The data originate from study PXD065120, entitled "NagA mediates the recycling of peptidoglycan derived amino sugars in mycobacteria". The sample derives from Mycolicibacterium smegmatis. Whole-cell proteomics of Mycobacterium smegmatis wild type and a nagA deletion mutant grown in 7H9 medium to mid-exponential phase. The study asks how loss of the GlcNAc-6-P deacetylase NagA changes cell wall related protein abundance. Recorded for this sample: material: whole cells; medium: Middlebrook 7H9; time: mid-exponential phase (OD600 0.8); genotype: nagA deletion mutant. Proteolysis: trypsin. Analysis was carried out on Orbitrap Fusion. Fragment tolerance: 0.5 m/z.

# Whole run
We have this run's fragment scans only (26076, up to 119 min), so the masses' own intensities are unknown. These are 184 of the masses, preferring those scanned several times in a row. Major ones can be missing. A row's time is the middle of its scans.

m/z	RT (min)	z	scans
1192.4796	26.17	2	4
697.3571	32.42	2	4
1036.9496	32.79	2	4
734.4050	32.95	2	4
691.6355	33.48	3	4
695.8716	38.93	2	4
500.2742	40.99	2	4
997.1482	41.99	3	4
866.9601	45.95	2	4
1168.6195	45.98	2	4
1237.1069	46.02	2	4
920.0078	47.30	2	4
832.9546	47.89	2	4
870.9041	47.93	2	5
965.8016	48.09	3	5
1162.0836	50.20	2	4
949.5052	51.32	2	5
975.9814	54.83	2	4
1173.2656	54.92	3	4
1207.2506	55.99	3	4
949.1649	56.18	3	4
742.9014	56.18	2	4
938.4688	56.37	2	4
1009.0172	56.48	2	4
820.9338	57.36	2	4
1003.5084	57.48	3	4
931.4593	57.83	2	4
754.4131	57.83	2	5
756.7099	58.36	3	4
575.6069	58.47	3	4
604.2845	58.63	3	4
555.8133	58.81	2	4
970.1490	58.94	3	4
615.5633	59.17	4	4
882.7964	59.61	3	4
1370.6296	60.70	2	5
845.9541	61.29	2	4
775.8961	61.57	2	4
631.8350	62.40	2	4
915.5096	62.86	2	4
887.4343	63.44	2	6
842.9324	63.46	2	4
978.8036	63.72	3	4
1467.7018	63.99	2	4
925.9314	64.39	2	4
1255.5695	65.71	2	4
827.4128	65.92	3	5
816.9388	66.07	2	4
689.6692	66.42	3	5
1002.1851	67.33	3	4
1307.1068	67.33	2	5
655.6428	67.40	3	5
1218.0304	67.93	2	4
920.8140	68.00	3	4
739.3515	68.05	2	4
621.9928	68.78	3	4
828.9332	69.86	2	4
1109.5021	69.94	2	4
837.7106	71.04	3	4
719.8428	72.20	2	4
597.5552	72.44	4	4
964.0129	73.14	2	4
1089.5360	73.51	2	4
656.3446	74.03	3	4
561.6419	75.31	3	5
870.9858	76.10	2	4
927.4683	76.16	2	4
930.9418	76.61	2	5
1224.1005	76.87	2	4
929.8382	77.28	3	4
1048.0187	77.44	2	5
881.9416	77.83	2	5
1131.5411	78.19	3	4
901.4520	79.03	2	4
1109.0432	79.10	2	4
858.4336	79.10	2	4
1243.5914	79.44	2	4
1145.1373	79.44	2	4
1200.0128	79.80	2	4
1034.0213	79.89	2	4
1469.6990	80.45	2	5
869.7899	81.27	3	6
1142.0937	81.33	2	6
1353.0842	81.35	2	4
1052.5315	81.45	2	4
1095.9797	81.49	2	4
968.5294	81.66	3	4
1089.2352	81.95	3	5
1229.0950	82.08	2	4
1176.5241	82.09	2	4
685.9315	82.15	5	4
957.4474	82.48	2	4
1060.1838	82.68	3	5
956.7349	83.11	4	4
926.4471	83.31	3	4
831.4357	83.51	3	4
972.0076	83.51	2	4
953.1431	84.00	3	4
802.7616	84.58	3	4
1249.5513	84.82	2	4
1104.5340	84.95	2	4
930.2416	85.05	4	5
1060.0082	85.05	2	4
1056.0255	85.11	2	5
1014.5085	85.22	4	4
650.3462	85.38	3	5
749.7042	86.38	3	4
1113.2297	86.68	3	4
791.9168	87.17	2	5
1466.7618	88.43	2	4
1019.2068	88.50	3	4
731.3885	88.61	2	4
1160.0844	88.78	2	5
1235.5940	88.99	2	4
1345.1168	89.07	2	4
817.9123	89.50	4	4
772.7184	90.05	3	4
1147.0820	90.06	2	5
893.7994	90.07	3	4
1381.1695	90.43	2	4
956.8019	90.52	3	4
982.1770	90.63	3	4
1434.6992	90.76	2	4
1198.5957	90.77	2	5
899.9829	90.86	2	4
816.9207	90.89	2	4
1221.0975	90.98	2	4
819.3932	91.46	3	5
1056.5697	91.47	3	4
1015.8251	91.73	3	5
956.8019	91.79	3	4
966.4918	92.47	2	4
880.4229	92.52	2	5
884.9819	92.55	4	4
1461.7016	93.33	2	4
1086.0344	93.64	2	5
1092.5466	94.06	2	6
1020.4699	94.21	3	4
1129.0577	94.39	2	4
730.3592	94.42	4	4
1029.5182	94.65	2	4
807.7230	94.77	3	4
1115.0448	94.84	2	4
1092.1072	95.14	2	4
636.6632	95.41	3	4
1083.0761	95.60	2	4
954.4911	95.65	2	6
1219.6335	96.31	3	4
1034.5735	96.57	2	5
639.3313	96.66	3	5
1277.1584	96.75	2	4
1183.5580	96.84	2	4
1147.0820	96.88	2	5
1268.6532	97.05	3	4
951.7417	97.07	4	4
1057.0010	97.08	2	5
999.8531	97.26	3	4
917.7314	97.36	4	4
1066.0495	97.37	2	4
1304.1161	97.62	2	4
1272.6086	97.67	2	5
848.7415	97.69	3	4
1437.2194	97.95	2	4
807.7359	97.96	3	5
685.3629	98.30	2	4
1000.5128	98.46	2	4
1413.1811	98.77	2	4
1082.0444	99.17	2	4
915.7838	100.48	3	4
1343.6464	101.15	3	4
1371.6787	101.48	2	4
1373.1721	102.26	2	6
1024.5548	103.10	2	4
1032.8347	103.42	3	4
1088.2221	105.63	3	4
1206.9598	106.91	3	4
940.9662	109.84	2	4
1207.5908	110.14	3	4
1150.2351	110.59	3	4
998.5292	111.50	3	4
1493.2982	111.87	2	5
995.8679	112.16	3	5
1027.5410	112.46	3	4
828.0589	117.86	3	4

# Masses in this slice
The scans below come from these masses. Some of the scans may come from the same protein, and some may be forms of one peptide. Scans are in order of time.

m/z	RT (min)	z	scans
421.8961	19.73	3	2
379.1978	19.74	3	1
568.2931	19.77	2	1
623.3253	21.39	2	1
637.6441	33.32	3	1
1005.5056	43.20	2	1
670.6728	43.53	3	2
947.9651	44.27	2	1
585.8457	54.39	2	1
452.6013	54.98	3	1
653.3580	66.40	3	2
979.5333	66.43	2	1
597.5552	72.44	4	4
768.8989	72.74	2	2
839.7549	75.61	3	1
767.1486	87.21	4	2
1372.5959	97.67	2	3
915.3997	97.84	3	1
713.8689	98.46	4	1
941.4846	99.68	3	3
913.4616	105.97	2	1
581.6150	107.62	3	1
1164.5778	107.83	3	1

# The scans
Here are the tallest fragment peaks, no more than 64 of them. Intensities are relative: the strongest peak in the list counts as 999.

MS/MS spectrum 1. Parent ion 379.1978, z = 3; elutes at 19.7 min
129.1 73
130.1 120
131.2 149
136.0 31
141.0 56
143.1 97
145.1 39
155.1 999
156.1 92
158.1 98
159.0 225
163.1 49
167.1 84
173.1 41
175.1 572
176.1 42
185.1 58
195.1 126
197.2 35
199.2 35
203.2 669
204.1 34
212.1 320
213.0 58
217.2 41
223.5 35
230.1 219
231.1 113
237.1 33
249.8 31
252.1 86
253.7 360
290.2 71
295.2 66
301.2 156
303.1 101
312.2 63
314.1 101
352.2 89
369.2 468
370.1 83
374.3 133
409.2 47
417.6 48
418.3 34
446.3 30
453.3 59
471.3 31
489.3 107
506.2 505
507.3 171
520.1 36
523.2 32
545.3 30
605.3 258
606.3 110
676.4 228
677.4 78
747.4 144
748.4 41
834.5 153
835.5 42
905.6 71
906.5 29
Peak annotations:
  158.1 y1-NH3
  175.1 y1
  185.1 y3²⁺
  195.1 b4²⁺
  203.2 a2
  253.7 y4²⁺
  295.2 y2-NH3
  303.1 y5²⁺
  312.2 y2
  352.2 y3-NH3
  369.2 y3
  370.1 y3 isotope
  374.3 y7²⁺
  417.6 y8²⁺
  453.3 y9²⁺
  489.3 y4-NH3
  506.2 y4
  507.3 y4 isotope
  605.3 y5
  606.3 y5 isotope
  676.4 y6
  677.4 y6 isotope
  747.4 y7
  748.4 y7 isotope
  834.5 y8
  835.5 y8 isotope
  905.6 y9
  906.5 y9 isotope
Proposed peptides: {"VMASAAVHGHR": "99%"}
From: Betaine-aldehyde dehydrogenase (MSMEI_1625, I7FYK1)

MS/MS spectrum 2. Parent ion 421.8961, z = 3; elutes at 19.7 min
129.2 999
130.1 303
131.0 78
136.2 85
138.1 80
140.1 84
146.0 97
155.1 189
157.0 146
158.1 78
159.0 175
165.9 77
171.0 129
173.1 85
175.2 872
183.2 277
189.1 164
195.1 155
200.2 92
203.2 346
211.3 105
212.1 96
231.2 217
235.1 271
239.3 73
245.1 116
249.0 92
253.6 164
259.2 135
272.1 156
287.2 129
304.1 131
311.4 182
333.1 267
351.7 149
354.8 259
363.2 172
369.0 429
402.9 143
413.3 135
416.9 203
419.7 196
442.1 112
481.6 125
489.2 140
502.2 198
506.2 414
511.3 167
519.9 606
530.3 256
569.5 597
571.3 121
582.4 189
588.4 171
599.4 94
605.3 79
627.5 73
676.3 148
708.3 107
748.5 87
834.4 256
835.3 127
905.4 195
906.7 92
Against scan 1, the neutral mass is about 128.09 Da heavier. Shared peaks include that scan's y1, y3, y4, y5, y6, y8 and y9. Moved by the same mass, divided by the ion's charge: scan 1's b4²⁺ to 259.2 (b5²⁺ here).
Peak annotations:
  175.2 y1
  200.2 a2
  259.2 b5²⁺
  369.0 y3
  413.3 b4-NH3
  489.2 y4-NH3 or a5
  506.2 y4
  588.4 b6
  605.3 y5
  676.3 y6
  834.4 y8
  835.3 y8 isotope
  905.4 y9
Proposed peptides: {"KVMASAAVHGHR": "99%"}
From: Betaine-aldehyde dehydrogenase (MSMEI_1625, I7FYK1)

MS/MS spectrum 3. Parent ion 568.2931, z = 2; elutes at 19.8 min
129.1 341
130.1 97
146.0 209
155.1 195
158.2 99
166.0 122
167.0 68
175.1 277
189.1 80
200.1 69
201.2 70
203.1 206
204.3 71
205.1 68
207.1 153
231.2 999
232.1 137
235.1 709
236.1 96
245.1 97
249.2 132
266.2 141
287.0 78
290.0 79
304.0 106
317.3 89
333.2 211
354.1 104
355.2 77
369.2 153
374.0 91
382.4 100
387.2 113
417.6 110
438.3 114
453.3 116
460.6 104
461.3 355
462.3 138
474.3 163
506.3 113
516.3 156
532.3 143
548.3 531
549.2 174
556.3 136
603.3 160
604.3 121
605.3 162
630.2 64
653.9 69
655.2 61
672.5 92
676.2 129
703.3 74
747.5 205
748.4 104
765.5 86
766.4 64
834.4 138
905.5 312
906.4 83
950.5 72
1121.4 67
The same neutral mass as scan 1, in a different charge state and at about the same time. Recurring here: scan 1's y1, y3, y4, y5, y7, y8, y9 and y9²⁺.
Peak annotations:
  158.2 y1-NH3
  175.1 y1
  203.1 a2
  231.2 b2
  369.2 y3
  453.3 y9²⁺
  506.3 y4
  605.3 y5
  630.2 b7
  747.5 y7
  748.4 y7 isotope
  834.4 y8
  905.5 y9
  906.4 y9 isotope
Proposed peptides: {"VMASAAVHGHR": "99%"}
From: Betaine-aldehyde dehydrogenase (MSMEI_1625, I7FYK1)

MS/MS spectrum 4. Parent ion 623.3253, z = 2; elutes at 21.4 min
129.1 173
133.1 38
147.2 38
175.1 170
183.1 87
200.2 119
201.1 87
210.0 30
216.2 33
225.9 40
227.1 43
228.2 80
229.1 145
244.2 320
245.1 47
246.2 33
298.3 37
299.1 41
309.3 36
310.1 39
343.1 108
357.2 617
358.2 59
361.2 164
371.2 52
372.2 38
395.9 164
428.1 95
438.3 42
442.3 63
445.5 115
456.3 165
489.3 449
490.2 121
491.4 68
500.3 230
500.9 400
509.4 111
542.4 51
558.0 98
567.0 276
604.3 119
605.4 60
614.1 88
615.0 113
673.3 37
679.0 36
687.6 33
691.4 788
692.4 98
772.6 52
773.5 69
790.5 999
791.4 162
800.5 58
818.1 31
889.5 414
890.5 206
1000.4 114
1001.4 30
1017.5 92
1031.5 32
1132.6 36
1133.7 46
Peak annotations:
  175.1 y1
  229.1 b2
  357.2 b3
  358.2 b3 isotope
  361.2 y3
  395.9 y7²⁺
  438.3 b4-H2O
  445.5 y8²⁺
  456.3 b4
  489.3 y4
  490.2 y4 isotope
  500.3 y9-H2O²⁺
  509.4 y9²⁺
  558.0 y10-H2O²⁺
  567.0 y10²⁺
  604.3 y5
  605.4 y5 isotope
  673.3 y6-H2O
  691.4 y6
  692.4 y6 isotope
  773.5 y7-NH3
  790.5 y7
  791.4 y7 isotope
  889.5 y8
  890.5 y8 isotope
  1000.4 y9-NH3
  1001.4 y9-NH3 isotope
  1017.5 y9
  1132.6 y10
Proposed peptides: {"LDQVVSDKGER": "99%"}
From: TnpR (tnpR, Q3L894)

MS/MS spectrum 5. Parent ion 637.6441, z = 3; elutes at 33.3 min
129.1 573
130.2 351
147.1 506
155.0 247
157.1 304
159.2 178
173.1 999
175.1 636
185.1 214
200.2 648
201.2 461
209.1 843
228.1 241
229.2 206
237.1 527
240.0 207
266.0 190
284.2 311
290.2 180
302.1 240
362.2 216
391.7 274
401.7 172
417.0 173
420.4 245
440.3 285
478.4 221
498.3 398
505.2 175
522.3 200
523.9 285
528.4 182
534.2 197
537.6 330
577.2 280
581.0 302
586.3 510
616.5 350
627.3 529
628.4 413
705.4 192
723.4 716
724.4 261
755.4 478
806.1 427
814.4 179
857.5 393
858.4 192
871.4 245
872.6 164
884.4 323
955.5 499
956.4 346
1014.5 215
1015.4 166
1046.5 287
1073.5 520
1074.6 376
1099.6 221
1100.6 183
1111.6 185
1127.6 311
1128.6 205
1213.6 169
Peak annotations:
  157.1 y1-H2O
  159.2 Imm-W
  175.1 y1
  209.1 a2
  237.1 b2
  420.4 b8-H2O²⁺
  478.4 y7²⁺
  498.3 y3
  534.2 b14³⁺
  586.3 b5
  627.3 y4
  755.4 y5
  857.5 b8
  858.4 b8 isotope
  884.4 y6
  955.5 y7
  1111.6 y9
Proposed peptides: {"HVM(+15.99)SDITGVAEKEWHR": "99%"}
From: Betaine-aldehyde dehydrogenase (MSMEI_1625, I7FYK1)

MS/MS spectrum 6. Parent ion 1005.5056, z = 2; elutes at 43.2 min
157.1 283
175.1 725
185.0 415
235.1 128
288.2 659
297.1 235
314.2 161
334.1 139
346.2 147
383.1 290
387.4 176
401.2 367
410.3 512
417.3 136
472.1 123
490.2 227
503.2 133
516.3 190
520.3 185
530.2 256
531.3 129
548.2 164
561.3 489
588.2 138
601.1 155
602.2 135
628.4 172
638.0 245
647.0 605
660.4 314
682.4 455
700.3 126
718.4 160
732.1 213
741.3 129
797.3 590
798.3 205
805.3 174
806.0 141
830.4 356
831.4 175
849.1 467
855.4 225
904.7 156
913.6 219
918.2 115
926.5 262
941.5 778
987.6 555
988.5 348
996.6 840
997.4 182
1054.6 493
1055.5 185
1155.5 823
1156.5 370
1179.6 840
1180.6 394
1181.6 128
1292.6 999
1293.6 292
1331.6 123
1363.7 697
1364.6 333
Peak annotations:
  157.1 a2 or y1-H2O
  175.1 y1
  185.0 b2
  288.2 y2
  297.1 b3-NH3
  314.2 b3
  383.1 b4-H2O
  401.2 b4
  417.3 y3
  520.3 a5
  530.2 b5-H2O
  548.2 b5
  561.3 y5
  638.0 y11-H2O²⁺
  647.0 y11²⁺
  660.4 y6
  682.4 y12²⁺
  700.3 b7-H2O
  718.4 b7
  732.1 y13²⁺
  797.3 y7
  798.3 y7 isotope
  849.1 y15²⁺
  855.4 b8
  913.6 y16²⁺
  926.5 y8
  996.6 p-H2O²⁺
  1054.6 y9
  1055.5 y9 isotope
  1155.5 y10
  1156.5 y10 isotope
  1292.6 y11
  1293.6 y11 isotope
  1363.7 y12
  1364.6 y12 isotope
Proposed peptides: {"ALESFVAHTQEHVSGEIR": "99%"}
From: Argininosuccinate synthase (argG, A0QYS6)

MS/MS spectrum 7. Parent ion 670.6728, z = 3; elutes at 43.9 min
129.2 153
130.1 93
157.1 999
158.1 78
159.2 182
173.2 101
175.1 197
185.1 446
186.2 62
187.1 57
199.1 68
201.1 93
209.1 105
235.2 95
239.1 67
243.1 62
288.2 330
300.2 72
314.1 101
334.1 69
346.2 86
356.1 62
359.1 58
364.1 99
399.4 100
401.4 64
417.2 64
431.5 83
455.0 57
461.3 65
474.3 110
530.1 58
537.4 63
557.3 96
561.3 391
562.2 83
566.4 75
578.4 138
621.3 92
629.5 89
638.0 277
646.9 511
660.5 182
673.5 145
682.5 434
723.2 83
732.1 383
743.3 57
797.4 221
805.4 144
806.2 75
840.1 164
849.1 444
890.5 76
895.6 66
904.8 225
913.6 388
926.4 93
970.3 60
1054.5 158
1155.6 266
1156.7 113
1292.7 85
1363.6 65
The same neutral mass as scan 6, at another charge. Shared peaks include scan 6's y10, y11, y11²⁺, y12, y12²⁺, y13²⁺, y15²⁺ and y16²⁺.
Peak annotations:
  157.1 a2 or y1-H2O
  175.1 y1
  185.1 b2
  201.1 b4²⁺
  209.1 y3²⁺
  288.2 y2
  314.1 b3
  399.4 y7²⁺
  401.4 b4
  417.2 y3
  474.3 y4
  537.4 y14³⁺
  561.3 y5
  562.2 y5 isotope
  566.4 y15³⁺
  578.4 y10²⁺
  638.0 y11-H2O²⁺
  646.9 y11²⁺
  660.5 y6
  673.5 y12-H2O²⁺
  682.5 y12²⁺
  732.1 y13²⁺
  797.4 y7
  805.4 y14²⁺
  840.1 y15-H2O²⁺
  849.1 y15²⁺
  913.6 y16²⁺
  926.4 y8
  970.3 y17²⁺
  1054.5 y9
  1155.6 y10
  1156.7 y10 isotope
  1292.7 y11
  1363.6 y12
Proposed peptides: {"ALESFVAHTQEHVSGEIR": "99%"}
From: Argininosuccinate synthase (argG, A0QYS6)

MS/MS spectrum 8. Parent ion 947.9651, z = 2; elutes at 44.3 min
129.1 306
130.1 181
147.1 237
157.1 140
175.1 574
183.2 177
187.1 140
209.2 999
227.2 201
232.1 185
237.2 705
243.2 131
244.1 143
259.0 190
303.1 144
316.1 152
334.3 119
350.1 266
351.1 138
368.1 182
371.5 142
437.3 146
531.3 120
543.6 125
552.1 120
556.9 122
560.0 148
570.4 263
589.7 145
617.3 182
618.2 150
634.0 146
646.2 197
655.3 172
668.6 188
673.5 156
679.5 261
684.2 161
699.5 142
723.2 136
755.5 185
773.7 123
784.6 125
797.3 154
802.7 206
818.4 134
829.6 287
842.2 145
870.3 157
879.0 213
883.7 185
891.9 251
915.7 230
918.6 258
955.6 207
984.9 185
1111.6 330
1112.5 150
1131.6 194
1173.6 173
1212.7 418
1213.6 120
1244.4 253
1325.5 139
Compared with scan 5, this peptide measures about 15.99 Da lighter. Shared peaks include that scan's b2, y1, y5, y7 and y9. Moved by the same mass: scan 5's b5 to 570.4.
Peak annotations:
  157.1 y1-H2O
  175.1 y1
  209.2 a2
  237.2 b2
  350.1 b3-H2O
  368.1 b3
  437.3 b4-H2O
  570.4 b5
  655.3 a6
  755.5 y5
  784.6 b7
  955.6 y7
  1111.6 y9
  1112.5 y9 isotope
  1212.7 y10
  1213.6 y10 isotope
Proposed peptides: {"HVMSDITGVAEKEWHR": "99%"}
From: Betaine-aldehyde dehydrogenase (MSMEI_1625, I7FYK1)

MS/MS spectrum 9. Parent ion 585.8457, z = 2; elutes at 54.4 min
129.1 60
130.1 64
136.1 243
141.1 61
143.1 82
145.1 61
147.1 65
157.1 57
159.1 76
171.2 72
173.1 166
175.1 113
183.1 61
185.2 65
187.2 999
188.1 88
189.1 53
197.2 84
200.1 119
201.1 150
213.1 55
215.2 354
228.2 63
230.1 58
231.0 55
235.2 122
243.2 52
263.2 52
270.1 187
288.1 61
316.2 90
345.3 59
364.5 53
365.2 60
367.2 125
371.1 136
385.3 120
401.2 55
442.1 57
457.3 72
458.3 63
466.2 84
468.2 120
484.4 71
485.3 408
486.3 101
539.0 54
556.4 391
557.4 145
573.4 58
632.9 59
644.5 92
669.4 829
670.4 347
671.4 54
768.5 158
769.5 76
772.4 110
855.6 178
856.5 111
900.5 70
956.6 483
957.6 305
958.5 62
Peak annotations:
  157.1 y1-H2O
  175.1 y1
  187.2 a2
  197.2 b2-H2O
  215.2 b2
  288.1 a3
  316.2 b3
  371.1 y4-NH3
  484.4 b5-H2O
  485.3 y5
  486.3 y5 isotope
  556.4 y6
  557.4 y6 isotope
  669.4 y7
  670.4 y7 isotope
  768.5 y8
  769.5 y8 isotope
  855.6 y9
  856.5 y9 isotope
  956.6 y10
  957.6 y10 isotope
Proposed peptides: {"TITSVLAPVGGR": "99%"}
From: Beta-glucoside-specific EII permease (MSMEG_2117, A0QU87)

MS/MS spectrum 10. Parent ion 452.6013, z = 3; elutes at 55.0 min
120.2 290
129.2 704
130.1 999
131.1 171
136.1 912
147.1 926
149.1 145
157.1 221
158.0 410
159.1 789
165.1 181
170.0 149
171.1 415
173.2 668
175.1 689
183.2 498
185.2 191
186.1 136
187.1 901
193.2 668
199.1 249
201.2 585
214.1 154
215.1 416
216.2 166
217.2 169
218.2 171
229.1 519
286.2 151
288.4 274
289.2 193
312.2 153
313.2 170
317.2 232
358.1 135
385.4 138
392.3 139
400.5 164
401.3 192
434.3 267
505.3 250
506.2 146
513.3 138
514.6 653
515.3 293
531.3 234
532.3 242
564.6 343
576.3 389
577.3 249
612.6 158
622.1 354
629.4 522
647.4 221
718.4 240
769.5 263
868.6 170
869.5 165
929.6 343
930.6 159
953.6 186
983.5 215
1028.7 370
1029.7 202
Peak annotations:
  129.2 y1-H2O
  147.1 y1
  201.2 a2
  229.1 b2
  317.2 y3
  514.6 y9²⁺
  564.6 y10²⁺
  622.1 y11²⁺
  929.6 y8
  930.6 y8 isotope
  1028.7 y9
  1029.7 y9 isotope
Proposed peptides: {"LDVVEDRLVGIK": "99%"}
From: Argininosuccinate synthase (argG, A0QYS6)

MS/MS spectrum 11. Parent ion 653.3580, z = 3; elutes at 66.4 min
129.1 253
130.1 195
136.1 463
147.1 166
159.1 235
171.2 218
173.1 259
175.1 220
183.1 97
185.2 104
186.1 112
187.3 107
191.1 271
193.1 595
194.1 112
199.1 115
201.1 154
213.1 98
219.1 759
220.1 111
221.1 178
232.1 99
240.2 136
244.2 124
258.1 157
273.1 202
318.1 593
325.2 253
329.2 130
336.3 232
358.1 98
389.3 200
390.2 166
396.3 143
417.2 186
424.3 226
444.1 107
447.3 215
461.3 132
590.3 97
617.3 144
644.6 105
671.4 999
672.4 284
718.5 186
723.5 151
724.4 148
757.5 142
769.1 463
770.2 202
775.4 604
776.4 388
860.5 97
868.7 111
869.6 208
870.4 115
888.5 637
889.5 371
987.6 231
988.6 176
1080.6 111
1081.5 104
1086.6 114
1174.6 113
Peak annotations:
  129.1 y1-H2O
  147.1 y1
  240.2 b2-H2O
  258.1 b2
  329.2 b3
  336.3 y6²⁺
  424.3 b4-H2O
  461.3 y4
  644.6 b12²⁺
  671.4 y6
  672.4 y6 isotope
  723.5 y13²⁺
  860.5 b8
  1174.6 b11
Proposed peptides: {"EKAIAFAEENAIPINVTK": "90%"}
From: Argininosuccinate synthase (argG, A0QYS6)

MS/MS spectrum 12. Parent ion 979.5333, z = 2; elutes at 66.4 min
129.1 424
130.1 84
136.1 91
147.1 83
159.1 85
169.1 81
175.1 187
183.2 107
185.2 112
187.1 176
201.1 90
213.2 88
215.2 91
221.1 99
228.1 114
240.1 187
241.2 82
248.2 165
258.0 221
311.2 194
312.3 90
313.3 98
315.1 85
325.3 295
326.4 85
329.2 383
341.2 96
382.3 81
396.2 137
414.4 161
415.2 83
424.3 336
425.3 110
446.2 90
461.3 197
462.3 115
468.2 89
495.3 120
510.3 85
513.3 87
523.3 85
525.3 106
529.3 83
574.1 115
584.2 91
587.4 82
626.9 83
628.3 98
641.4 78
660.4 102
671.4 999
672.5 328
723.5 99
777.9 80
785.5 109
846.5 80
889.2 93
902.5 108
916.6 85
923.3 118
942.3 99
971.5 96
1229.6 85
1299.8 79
The same neutral mass as scan 11, at another charge and at about the same time. Recurring here: scan 11's b2, b3, y1, y4, y6 and y13²⁺.
Peak annotations:
  129.1 y1-H2O
  147.1 y1
  240.1 b2-H2O
  248.2 y2
  258.0 b2
  311.2 b3-H2O
  329.2 b3
  414.4 a4
  424.3 b4-H2O
  461.3 y4
  495.3 b5-H2O
  513.3 b5
  660.4 b6
  671.4 y6
  672.5 y6 isotope
  723.5 y13²⁺
  971.5 b9-H2O
Proposed peptides: {"EKAIAFAEENAIPINVTK": "99%"}
From: Argininosuccinate synthase (argG, A0QYS6)

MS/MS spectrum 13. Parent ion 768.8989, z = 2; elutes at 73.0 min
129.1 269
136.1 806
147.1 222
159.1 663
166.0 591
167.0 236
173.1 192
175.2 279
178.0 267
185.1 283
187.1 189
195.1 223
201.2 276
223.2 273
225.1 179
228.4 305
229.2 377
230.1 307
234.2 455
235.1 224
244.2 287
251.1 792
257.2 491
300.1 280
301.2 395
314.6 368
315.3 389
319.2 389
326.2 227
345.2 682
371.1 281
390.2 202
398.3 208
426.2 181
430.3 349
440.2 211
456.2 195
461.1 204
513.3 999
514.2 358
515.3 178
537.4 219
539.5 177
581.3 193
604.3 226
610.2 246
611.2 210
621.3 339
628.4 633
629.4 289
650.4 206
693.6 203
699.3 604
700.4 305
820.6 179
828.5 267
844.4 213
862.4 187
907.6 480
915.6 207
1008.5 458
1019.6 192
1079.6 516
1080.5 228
Peak annotations:
  129.1 y1-H2O
  147.1 y1
  159.1 b2
  201.2 y2-NH3
  345.2 b4
  390.2 y4
  440.2 b5-H2O
  537.4 y5
  650.4 y6
  907.6 y9
  1008.5 y10
  1079.6 y11
  1080.5 y11 isotope
Proposed peptides: {"TGADIATGAELFTAAK": "99%"}
From: Beta-glucoside-specific EII permease (MSMEG_2117, A0QU87)

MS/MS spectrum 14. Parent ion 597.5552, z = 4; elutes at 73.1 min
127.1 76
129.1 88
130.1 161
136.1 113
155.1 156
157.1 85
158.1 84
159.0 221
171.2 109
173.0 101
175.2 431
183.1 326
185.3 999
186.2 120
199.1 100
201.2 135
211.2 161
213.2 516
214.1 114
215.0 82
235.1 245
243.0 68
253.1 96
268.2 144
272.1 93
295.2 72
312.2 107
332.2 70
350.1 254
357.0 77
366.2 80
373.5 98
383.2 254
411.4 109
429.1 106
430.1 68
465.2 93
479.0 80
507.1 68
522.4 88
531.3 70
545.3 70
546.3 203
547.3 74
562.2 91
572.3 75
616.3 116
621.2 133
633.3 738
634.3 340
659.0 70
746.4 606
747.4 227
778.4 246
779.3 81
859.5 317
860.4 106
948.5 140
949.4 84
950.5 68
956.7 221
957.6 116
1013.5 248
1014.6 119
Peak annotations:
  136.1 Imm-Y
  157.1 y1-H2O or y2²⁺
  175.2 y1
  185.3 a2
  213.2 b2
  312.2 y2 or b3
  366.2 y3-NH3
  383.2 y3
  479.0 y8²⁺
  546.3 y4
  547.3 y4 isotope
  616.3 y5-NH3
  621.2 y11²⁺
  633.3 y5
  634.3 y5 isotope
  746.4 y6
  747.4 y6 isotope
  859.5 y7
  860.4 y7 isotope
  956.7 y8
  957.6 y8 isotope
  1013.5 y9
  1014.6 y9 isotope
Proposed peptides: {"IVVGDPHDPDTDLGPLISYAHR": "99%"}
From: Betaine-aldehyde dehydrogenase (MSMEI_1625, I7FYK1)

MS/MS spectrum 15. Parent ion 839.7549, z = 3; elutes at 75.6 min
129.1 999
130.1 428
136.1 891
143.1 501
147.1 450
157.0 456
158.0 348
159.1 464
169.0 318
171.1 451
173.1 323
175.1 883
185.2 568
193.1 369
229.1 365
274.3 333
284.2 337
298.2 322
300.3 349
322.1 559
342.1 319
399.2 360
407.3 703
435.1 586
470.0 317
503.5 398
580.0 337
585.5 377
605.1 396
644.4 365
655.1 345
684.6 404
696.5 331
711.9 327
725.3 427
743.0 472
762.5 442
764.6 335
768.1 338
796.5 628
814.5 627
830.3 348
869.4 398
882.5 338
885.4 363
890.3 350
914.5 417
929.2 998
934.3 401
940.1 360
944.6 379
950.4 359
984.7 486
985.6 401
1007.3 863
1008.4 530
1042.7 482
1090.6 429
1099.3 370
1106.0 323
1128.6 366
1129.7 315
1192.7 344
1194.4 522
Peak annotations:
  175.1 y1
  274.3 y2
  644.4 b6
  764.6 y6
  814.5 b8
  950.4 y8
  984.7 b10
  1007.3 y9
  1008.4 y9 isotope
  1192.7 y11
Proposed peptides: {"ETGKEVVAVAIDLGQGGEDM(+15.99)EVVR": "99%"}
From: Argininosuccinate synthase (argG, A0QYS6)

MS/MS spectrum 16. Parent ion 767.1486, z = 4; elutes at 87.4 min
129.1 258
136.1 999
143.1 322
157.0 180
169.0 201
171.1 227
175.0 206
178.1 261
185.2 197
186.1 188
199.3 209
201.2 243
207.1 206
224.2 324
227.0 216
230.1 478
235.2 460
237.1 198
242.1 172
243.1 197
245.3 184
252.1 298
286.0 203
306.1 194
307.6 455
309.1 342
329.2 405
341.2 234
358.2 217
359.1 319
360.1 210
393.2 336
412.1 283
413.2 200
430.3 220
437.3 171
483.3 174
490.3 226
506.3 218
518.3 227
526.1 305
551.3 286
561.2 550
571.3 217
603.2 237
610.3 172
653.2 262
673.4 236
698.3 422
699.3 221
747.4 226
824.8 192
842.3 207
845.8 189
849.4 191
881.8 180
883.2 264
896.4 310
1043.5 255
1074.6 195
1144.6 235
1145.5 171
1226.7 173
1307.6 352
Peak annotations:
  136.1 Imm-Y
  157.0 y1-H2O
  175.0 y1
  227.0 b2-NH3
  309.1 y5²⁺
  518.3 y4
  603.2 b11²⁺
  824.8 y14²⁺
  849.4 b7
  881.8 y15²⁺
  1074.6 b10
  1144.6 y21²⁺
  1226.7 y10
Proposed peptides: {"SREIYEAPGAMVLITAHTELEHVTLER": "90%"}
From: Argininosuccinate synthase (argG, A0QYS6)

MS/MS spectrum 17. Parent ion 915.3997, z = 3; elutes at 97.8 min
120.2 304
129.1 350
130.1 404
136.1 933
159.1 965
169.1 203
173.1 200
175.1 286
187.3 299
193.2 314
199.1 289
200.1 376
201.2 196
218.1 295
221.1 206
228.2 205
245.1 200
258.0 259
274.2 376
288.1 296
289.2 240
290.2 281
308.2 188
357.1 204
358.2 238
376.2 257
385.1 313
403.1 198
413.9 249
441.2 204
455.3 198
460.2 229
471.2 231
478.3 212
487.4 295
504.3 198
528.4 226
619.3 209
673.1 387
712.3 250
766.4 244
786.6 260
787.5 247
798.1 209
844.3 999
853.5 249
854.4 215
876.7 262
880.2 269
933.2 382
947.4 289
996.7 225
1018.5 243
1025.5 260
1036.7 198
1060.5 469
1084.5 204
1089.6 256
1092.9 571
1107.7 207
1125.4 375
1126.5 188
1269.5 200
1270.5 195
Peak annotations:
  120.2 Imm-F
  129.1 y1-H2O
  130.1 y1-NH3
  136.1 Imm-Y
  159.1 b2
  200.1 y2-H2O
  218.1 y2
  288.1 b3
  357.1 b4-H2O
  358.2 y4-H2O or b4-NH3
  376.2 y4
  460.2 a5
  504.3 y5
  619.3 y6
  766.4 y7 or b7
  853.5 y8
  1025.5 y10
  1269.5 y12
  1270.5 y12 isotope
Proposed peptides: {"SAESLYDFNLATYDEGDSFDQSAAK": "90%"}
From: Argininosuccinate synthase (argG, A0QYS6)

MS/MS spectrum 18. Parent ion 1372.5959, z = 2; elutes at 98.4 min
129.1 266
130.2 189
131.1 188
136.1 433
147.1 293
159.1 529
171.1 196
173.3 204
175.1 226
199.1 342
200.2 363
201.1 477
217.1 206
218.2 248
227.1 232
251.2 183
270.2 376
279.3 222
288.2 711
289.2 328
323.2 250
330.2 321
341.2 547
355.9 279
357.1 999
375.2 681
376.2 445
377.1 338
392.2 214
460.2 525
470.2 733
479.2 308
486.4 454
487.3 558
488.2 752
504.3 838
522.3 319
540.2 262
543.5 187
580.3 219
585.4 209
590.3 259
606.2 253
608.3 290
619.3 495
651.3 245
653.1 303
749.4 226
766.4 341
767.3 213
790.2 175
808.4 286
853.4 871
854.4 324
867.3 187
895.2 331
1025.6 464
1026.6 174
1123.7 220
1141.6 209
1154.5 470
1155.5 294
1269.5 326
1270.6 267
The same neutral mass as scan 17, in a different charge state. The peaks in common include that scan's b2, b3, y2, y5, y6, y8, y10 and y12.
Peak annotations:
  129.1 y1-H2O
  136.1 Imm-Y
  147.1 y1
  159.1 b2
  200.2 y2-H2O
  218.2 y2
  270.2 b3-H2O
  288.2 b3
  357.1 b4-H2O
  375.2 b4
  460.2 a5
  470.2 b5-H2O
  488.2 b5
  504.3 y5
  619.3 y6
  651.3 b6
  749.4 y7-NH3 or b7-NH3
  766.4 y7
  767.3 y7 isotope
  853.4 y8
  854.4 y8 isotope
  1025.6 y10
  1026.6 y10 isotope
  1154.5 y11
  1155.5 y11 isotope
  1269.5 y12
  1270.6 y12 isotope
Proposed peptides: {"SAESLYDFNLATYDEGDSFDQSAAK": "99%"}
From: Argininosuccinate synthase (argG, A0QYS6)

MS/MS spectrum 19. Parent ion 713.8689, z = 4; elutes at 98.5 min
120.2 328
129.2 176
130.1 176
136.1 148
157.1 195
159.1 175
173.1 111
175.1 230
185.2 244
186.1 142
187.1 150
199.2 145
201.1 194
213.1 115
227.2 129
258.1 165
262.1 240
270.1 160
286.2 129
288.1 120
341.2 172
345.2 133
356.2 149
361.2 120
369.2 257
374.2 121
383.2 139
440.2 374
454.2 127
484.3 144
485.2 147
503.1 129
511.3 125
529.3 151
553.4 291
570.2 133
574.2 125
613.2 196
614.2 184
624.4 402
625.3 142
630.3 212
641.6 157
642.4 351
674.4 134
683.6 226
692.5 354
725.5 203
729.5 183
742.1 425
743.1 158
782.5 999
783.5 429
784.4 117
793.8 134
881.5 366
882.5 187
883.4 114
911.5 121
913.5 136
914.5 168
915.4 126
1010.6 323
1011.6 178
Peak annotations:
  120.2 Imm-F
  157.1 a2 or y1-H2O
  175.1 y1
  185.2 b2
  369.2 y3
  383.2 b4-H2O
  440.2 y4
  454.2 b5-H2O
  511.3 b6-H2O
  529.3 b6
  553.4 y5
  624.4 y6
  625.3 y6 isotope
  642.4 b7
  692.5 y15²⁺
  725.5 y7
  742.1 y16²⁺
  782.5 y8
  783.5 y8 isotope
  881.5 y9
  882.5 y9 isotope
  911.5 b10
  1010.6 y10 or b11
Proposed peptides: {"LASEAGLPDGVFNVVTGSGAEVGTALAGHR": "99%"}
From: Betaine-aldehyde dehydrogenase (MSMEI_1625, I7FYK1)

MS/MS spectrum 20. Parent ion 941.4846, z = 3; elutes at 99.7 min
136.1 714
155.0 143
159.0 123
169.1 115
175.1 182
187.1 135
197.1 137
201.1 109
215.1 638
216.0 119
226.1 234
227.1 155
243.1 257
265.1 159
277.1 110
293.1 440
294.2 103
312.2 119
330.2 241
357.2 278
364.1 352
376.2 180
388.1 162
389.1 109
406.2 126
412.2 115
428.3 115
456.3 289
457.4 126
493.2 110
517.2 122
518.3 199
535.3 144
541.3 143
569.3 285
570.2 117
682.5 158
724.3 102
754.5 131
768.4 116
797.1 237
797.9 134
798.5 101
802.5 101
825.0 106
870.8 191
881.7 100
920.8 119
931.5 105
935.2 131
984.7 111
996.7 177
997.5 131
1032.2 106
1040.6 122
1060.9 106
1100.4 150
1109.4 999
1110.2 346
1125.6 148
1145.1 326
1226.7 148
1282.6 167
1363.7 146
Against scan 16, the neutral mass is about 243.13 Da lighter. The peaks in common include that scan's y1, y4, y10, y14²⁺, y15²⁺ and y21²⁺.
Peak annotations:
  136.1 Imm-Y
  175.1 y1
  215.1 a2
  243.1 b2
  388.1 b3-H2O
  406.2 b3
  517.2 b4-H2O
  518.3 y4
  535.3 b4
  682.5 y11²⁺ or y18-H2O³⁺
  754.5 y6
  768.4 y13²⁺
  825.0 y14²⁺
  881.7 y15²⁺
  931.5 y16²⁺
  996.7 y8 or y17²⁺
  1032.2 y18²⁺
  1060.9 y19²⁺
  1109.4 y20²⁺
  1125.6 y9
  1145.1 y21²⁺
  1226.7 y10
  1363.7 y11
Proposed peptides: {"EIYEAPGAMVLITAHTELEHVTLER": "99%"}
From: Argininosuccinate synthase (argG, A0QYS6)

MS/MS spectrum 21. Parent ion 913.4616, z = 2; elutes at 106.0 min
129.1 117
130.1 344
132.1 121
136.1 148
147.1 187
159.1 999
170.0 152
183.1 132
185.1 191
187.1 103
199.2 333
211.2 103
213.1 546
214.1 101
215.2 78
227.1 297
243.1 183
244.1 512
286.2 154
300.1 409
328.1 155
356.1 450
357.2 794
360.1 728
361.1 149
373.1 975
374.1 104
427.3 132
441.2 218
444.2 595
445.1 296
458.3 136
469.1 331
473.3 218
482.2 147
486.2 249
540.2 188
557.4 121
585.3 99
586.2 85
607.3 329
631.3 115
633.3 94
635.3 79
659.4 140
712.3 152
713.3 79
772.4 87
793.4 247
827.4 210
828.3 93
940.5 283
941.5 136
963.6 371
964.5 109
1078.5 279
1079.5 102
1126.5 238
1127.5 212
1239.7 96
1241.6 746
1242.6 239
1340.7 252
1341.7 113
Peak annotations:
  129.1 y1-H2O
  130.1 y1-NH3
  136.1 Imm-Y
  147.1 y1
  243.1 y2-NH3
  244.1 b2
  357.2 y3
  373.1 b3
  374.1 b3 isotope
  427.3 y4-NH3
  444.2 y4
  458.3 a4
  482.2 y8²⁺
  486.2 b4
  557.4 a5
  585.3 b5
  607.3 y5
  793.4 y6
  963.6 y8
  964.5 y8 isotope
  1078.5 y9
  1079.5 y9 isotope
  1241.6 y10
  1242.6 y10 isotope
  1340.7 y11
  1341.7 y11 isotope
Proposed peptides: {"WGELVYDGLWYSPLK": "99%"}
From: Argininosuccinate synthase (argG, A0QYS6)

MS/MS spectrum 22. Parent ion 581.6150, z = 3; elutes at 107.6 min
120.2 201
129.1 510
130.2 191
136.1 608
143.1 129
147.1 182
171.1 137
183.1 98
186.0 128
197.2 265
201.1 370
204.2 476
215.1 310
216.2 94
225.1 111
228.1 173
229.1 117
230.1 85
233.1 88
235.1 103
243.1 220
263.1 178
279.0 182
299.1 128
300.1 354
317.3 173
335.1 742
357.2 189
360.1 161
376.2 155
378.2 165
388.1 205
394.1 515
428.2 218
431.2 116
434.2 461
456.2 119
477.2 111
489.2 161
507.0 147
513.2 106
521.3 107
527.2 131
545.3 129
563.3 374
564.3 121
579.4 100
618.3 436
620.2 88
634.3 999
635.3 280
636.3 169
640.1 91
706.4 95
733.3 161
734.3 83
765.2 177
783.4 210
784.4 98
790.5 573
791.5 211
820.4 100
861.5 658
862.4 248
Peak annotations:
  120.2 Imm-F
  129.1 y1-H2O
  136.1 Imm-Y
  147.1 y1
  204.2 y2
  215.1 a2
  243.1 b2
  335.1 y3
  431.2 y9²⁺
  434.2 y4
  477.2 b8²⁺
  521.3 b4
  545.3 y5-H2O or y11-H2O²⁺
  563.3 y5
  564.3 y5 isotope
  618.3 b5-H2O
  634.3 y6
  635.3 y6 isotope
  733.3 y7
  734.3 y7 isotope
  783.4 b6
  784.4 b6 isotope
  790.5 y8
  791.5 y8 isotope
  861.5 y9
  862.4 y9 isotope
Proposed peptides: {"ELYDDFVAGVAEVMGK": "99%"}
From: Betaine-aldehyde dehydrogenase (MSMEI_1625, I7FYK1)

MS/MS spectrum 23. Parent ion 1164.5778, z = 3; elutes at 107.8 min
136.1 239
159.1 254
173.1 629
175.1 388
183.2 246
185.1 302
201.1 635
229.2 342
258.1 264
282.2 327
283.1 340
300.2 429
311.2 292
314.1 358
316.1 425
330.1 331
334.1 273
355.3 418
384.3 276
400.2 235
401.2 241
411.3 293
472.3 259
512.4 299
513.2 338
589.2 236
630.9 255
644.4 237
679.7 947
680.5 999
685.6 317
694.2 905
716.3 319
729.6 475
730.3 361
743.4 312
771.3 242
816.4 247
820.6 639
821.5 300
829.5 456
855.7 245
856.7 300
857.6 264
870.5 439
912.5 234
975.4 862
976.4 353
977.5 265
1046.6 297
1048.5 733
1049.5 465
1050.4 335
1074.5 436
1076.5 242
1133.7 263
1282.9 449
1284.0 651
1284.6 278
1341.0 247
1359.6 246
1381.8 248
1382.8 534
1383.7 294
Peak annotations:
  159.1 Imm-W
  173.1 a2
  175.1 y1
  183.2 b2-H2O
  201.1 b2
  330.1 b3
  401.2 b4
  716.3 b6
  855.7 y23³⁺
  1282.9 y23²⁺
  1284.6 y12
  1381.8 y13 or b25²⁺
Proposed peptides: {"TVEAWEVLPDFASVNWHEPGSPELAELLLSR": "80%"}
From: 3-keto-5-aminohexanoate cleavage enzyme (MSMEG_5614, A0R3W1), if the peptide is right

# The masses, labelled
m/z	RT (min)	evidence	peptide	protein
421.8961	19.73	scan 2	KVMASAAVHGHR	Betaine-aldehyde dehydrogenase (I7FYK1)
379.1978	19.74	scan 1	VMASAAVHGHR	Betaine-aldehyde dehydrogenase (I7FYK1)
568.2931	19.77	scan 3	VMASAAVHGHR	Betaine-aldehyde dehydrogenase (I7FYK1)
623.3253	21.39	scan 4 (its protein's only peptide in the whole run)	LDQVVSDKGER	tnpR (rests on one peptide)
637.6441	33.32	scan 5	HVM(+15.99)SDITGVAEKEWHR	Betaine-aldehyde dehydrogenase (I7FYK1)
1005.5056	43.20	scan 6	ALESFVAHTQEHVSGEIR	argG
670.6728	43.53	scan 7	ALESFVAHTQEHVSGEIR	argG
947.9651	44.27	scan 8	HVMSDITGVAEKEWHR	Betaine-aldehyde dehydrogenase (I7FYK1)
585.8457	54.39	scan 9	TITSVLAPVGGR	Beta-glucoside-specific EII permease (A0QU87)
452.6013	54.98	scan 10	LDVVEDRLVGIK	argG
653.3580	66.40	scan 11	EKAIAFAEENAIPINVTK	argG
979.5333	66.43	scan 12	EKAIAFAEENAIPINVTK	argG
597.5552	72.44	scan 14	IVVGDPHDPDTDLGPLISYAHR	Betaine-aldehyde dehydrogenase (I7FYK1)
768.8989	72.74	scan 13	TGADIATGAELFTAAK	Beta-glucoside-specific EII permease (A0QU87)
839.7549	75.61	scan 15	ETGKEVVAVAIDLGQGGEDM(+15.99)EVVR	argG
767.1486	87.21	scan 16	SREIYEAPGAMVLITAHTELEHVTLER	argG
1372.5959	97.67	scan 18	SAESLYDFNLATYDEGDSFDQSAAK	argG
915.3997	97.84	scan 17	SAESLYDFNLATYDEGDSFDQSAAK	argG
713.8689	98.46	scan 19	LASEAGLPDGVFNVVTGSGAEVGTALAGHR	Betaine-aldehyde dehydrogenase (I7FYK1)
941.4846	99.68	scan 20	EIYEAPGAMVLITAHTELEHVTLER	argG
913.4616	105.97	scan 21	WGELVYDGLWYSPLK	argG
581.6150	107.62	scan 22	ELYDDFVAGVAEVMGK	Betaine-aldehyde dehydrogenase (I7FYK1)
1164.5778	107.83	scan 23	TVEAWEVLPDFASVNWHEPGSPELAELLLSR (uncertain)	3-keto-5-aminohexanoate cleavage enzyme (A0R3W1), if the peptide is right

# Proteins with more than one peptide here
- Scans 1, 2, 3, 5, 8, 14, 19 and 22: 6 peptides of Betaine-aldehyde dehydrogenase (MSMEI_1625, I7FYK1). These scans cover residues 192-221, 237-248, 297-334 and 474-489 of its 495 residues.
- Scans 6, 7, 10, 11, 12, 15, 16, 17, 18, 20 and 21: 8 peptides of Argininosuccinate synthase (argG, A0QYS6). These scans cover residues 25-48, 153-170, 256-294, 307-321, 323-340 and 355-379 of its 399 residues.
- Scans 9 and 13: 2 peptides of Beta-glucoside-specific EII permease (MSMEG_2117, A0QU87). These scans cover residues 2-13 and 141-156 of its 156 residues.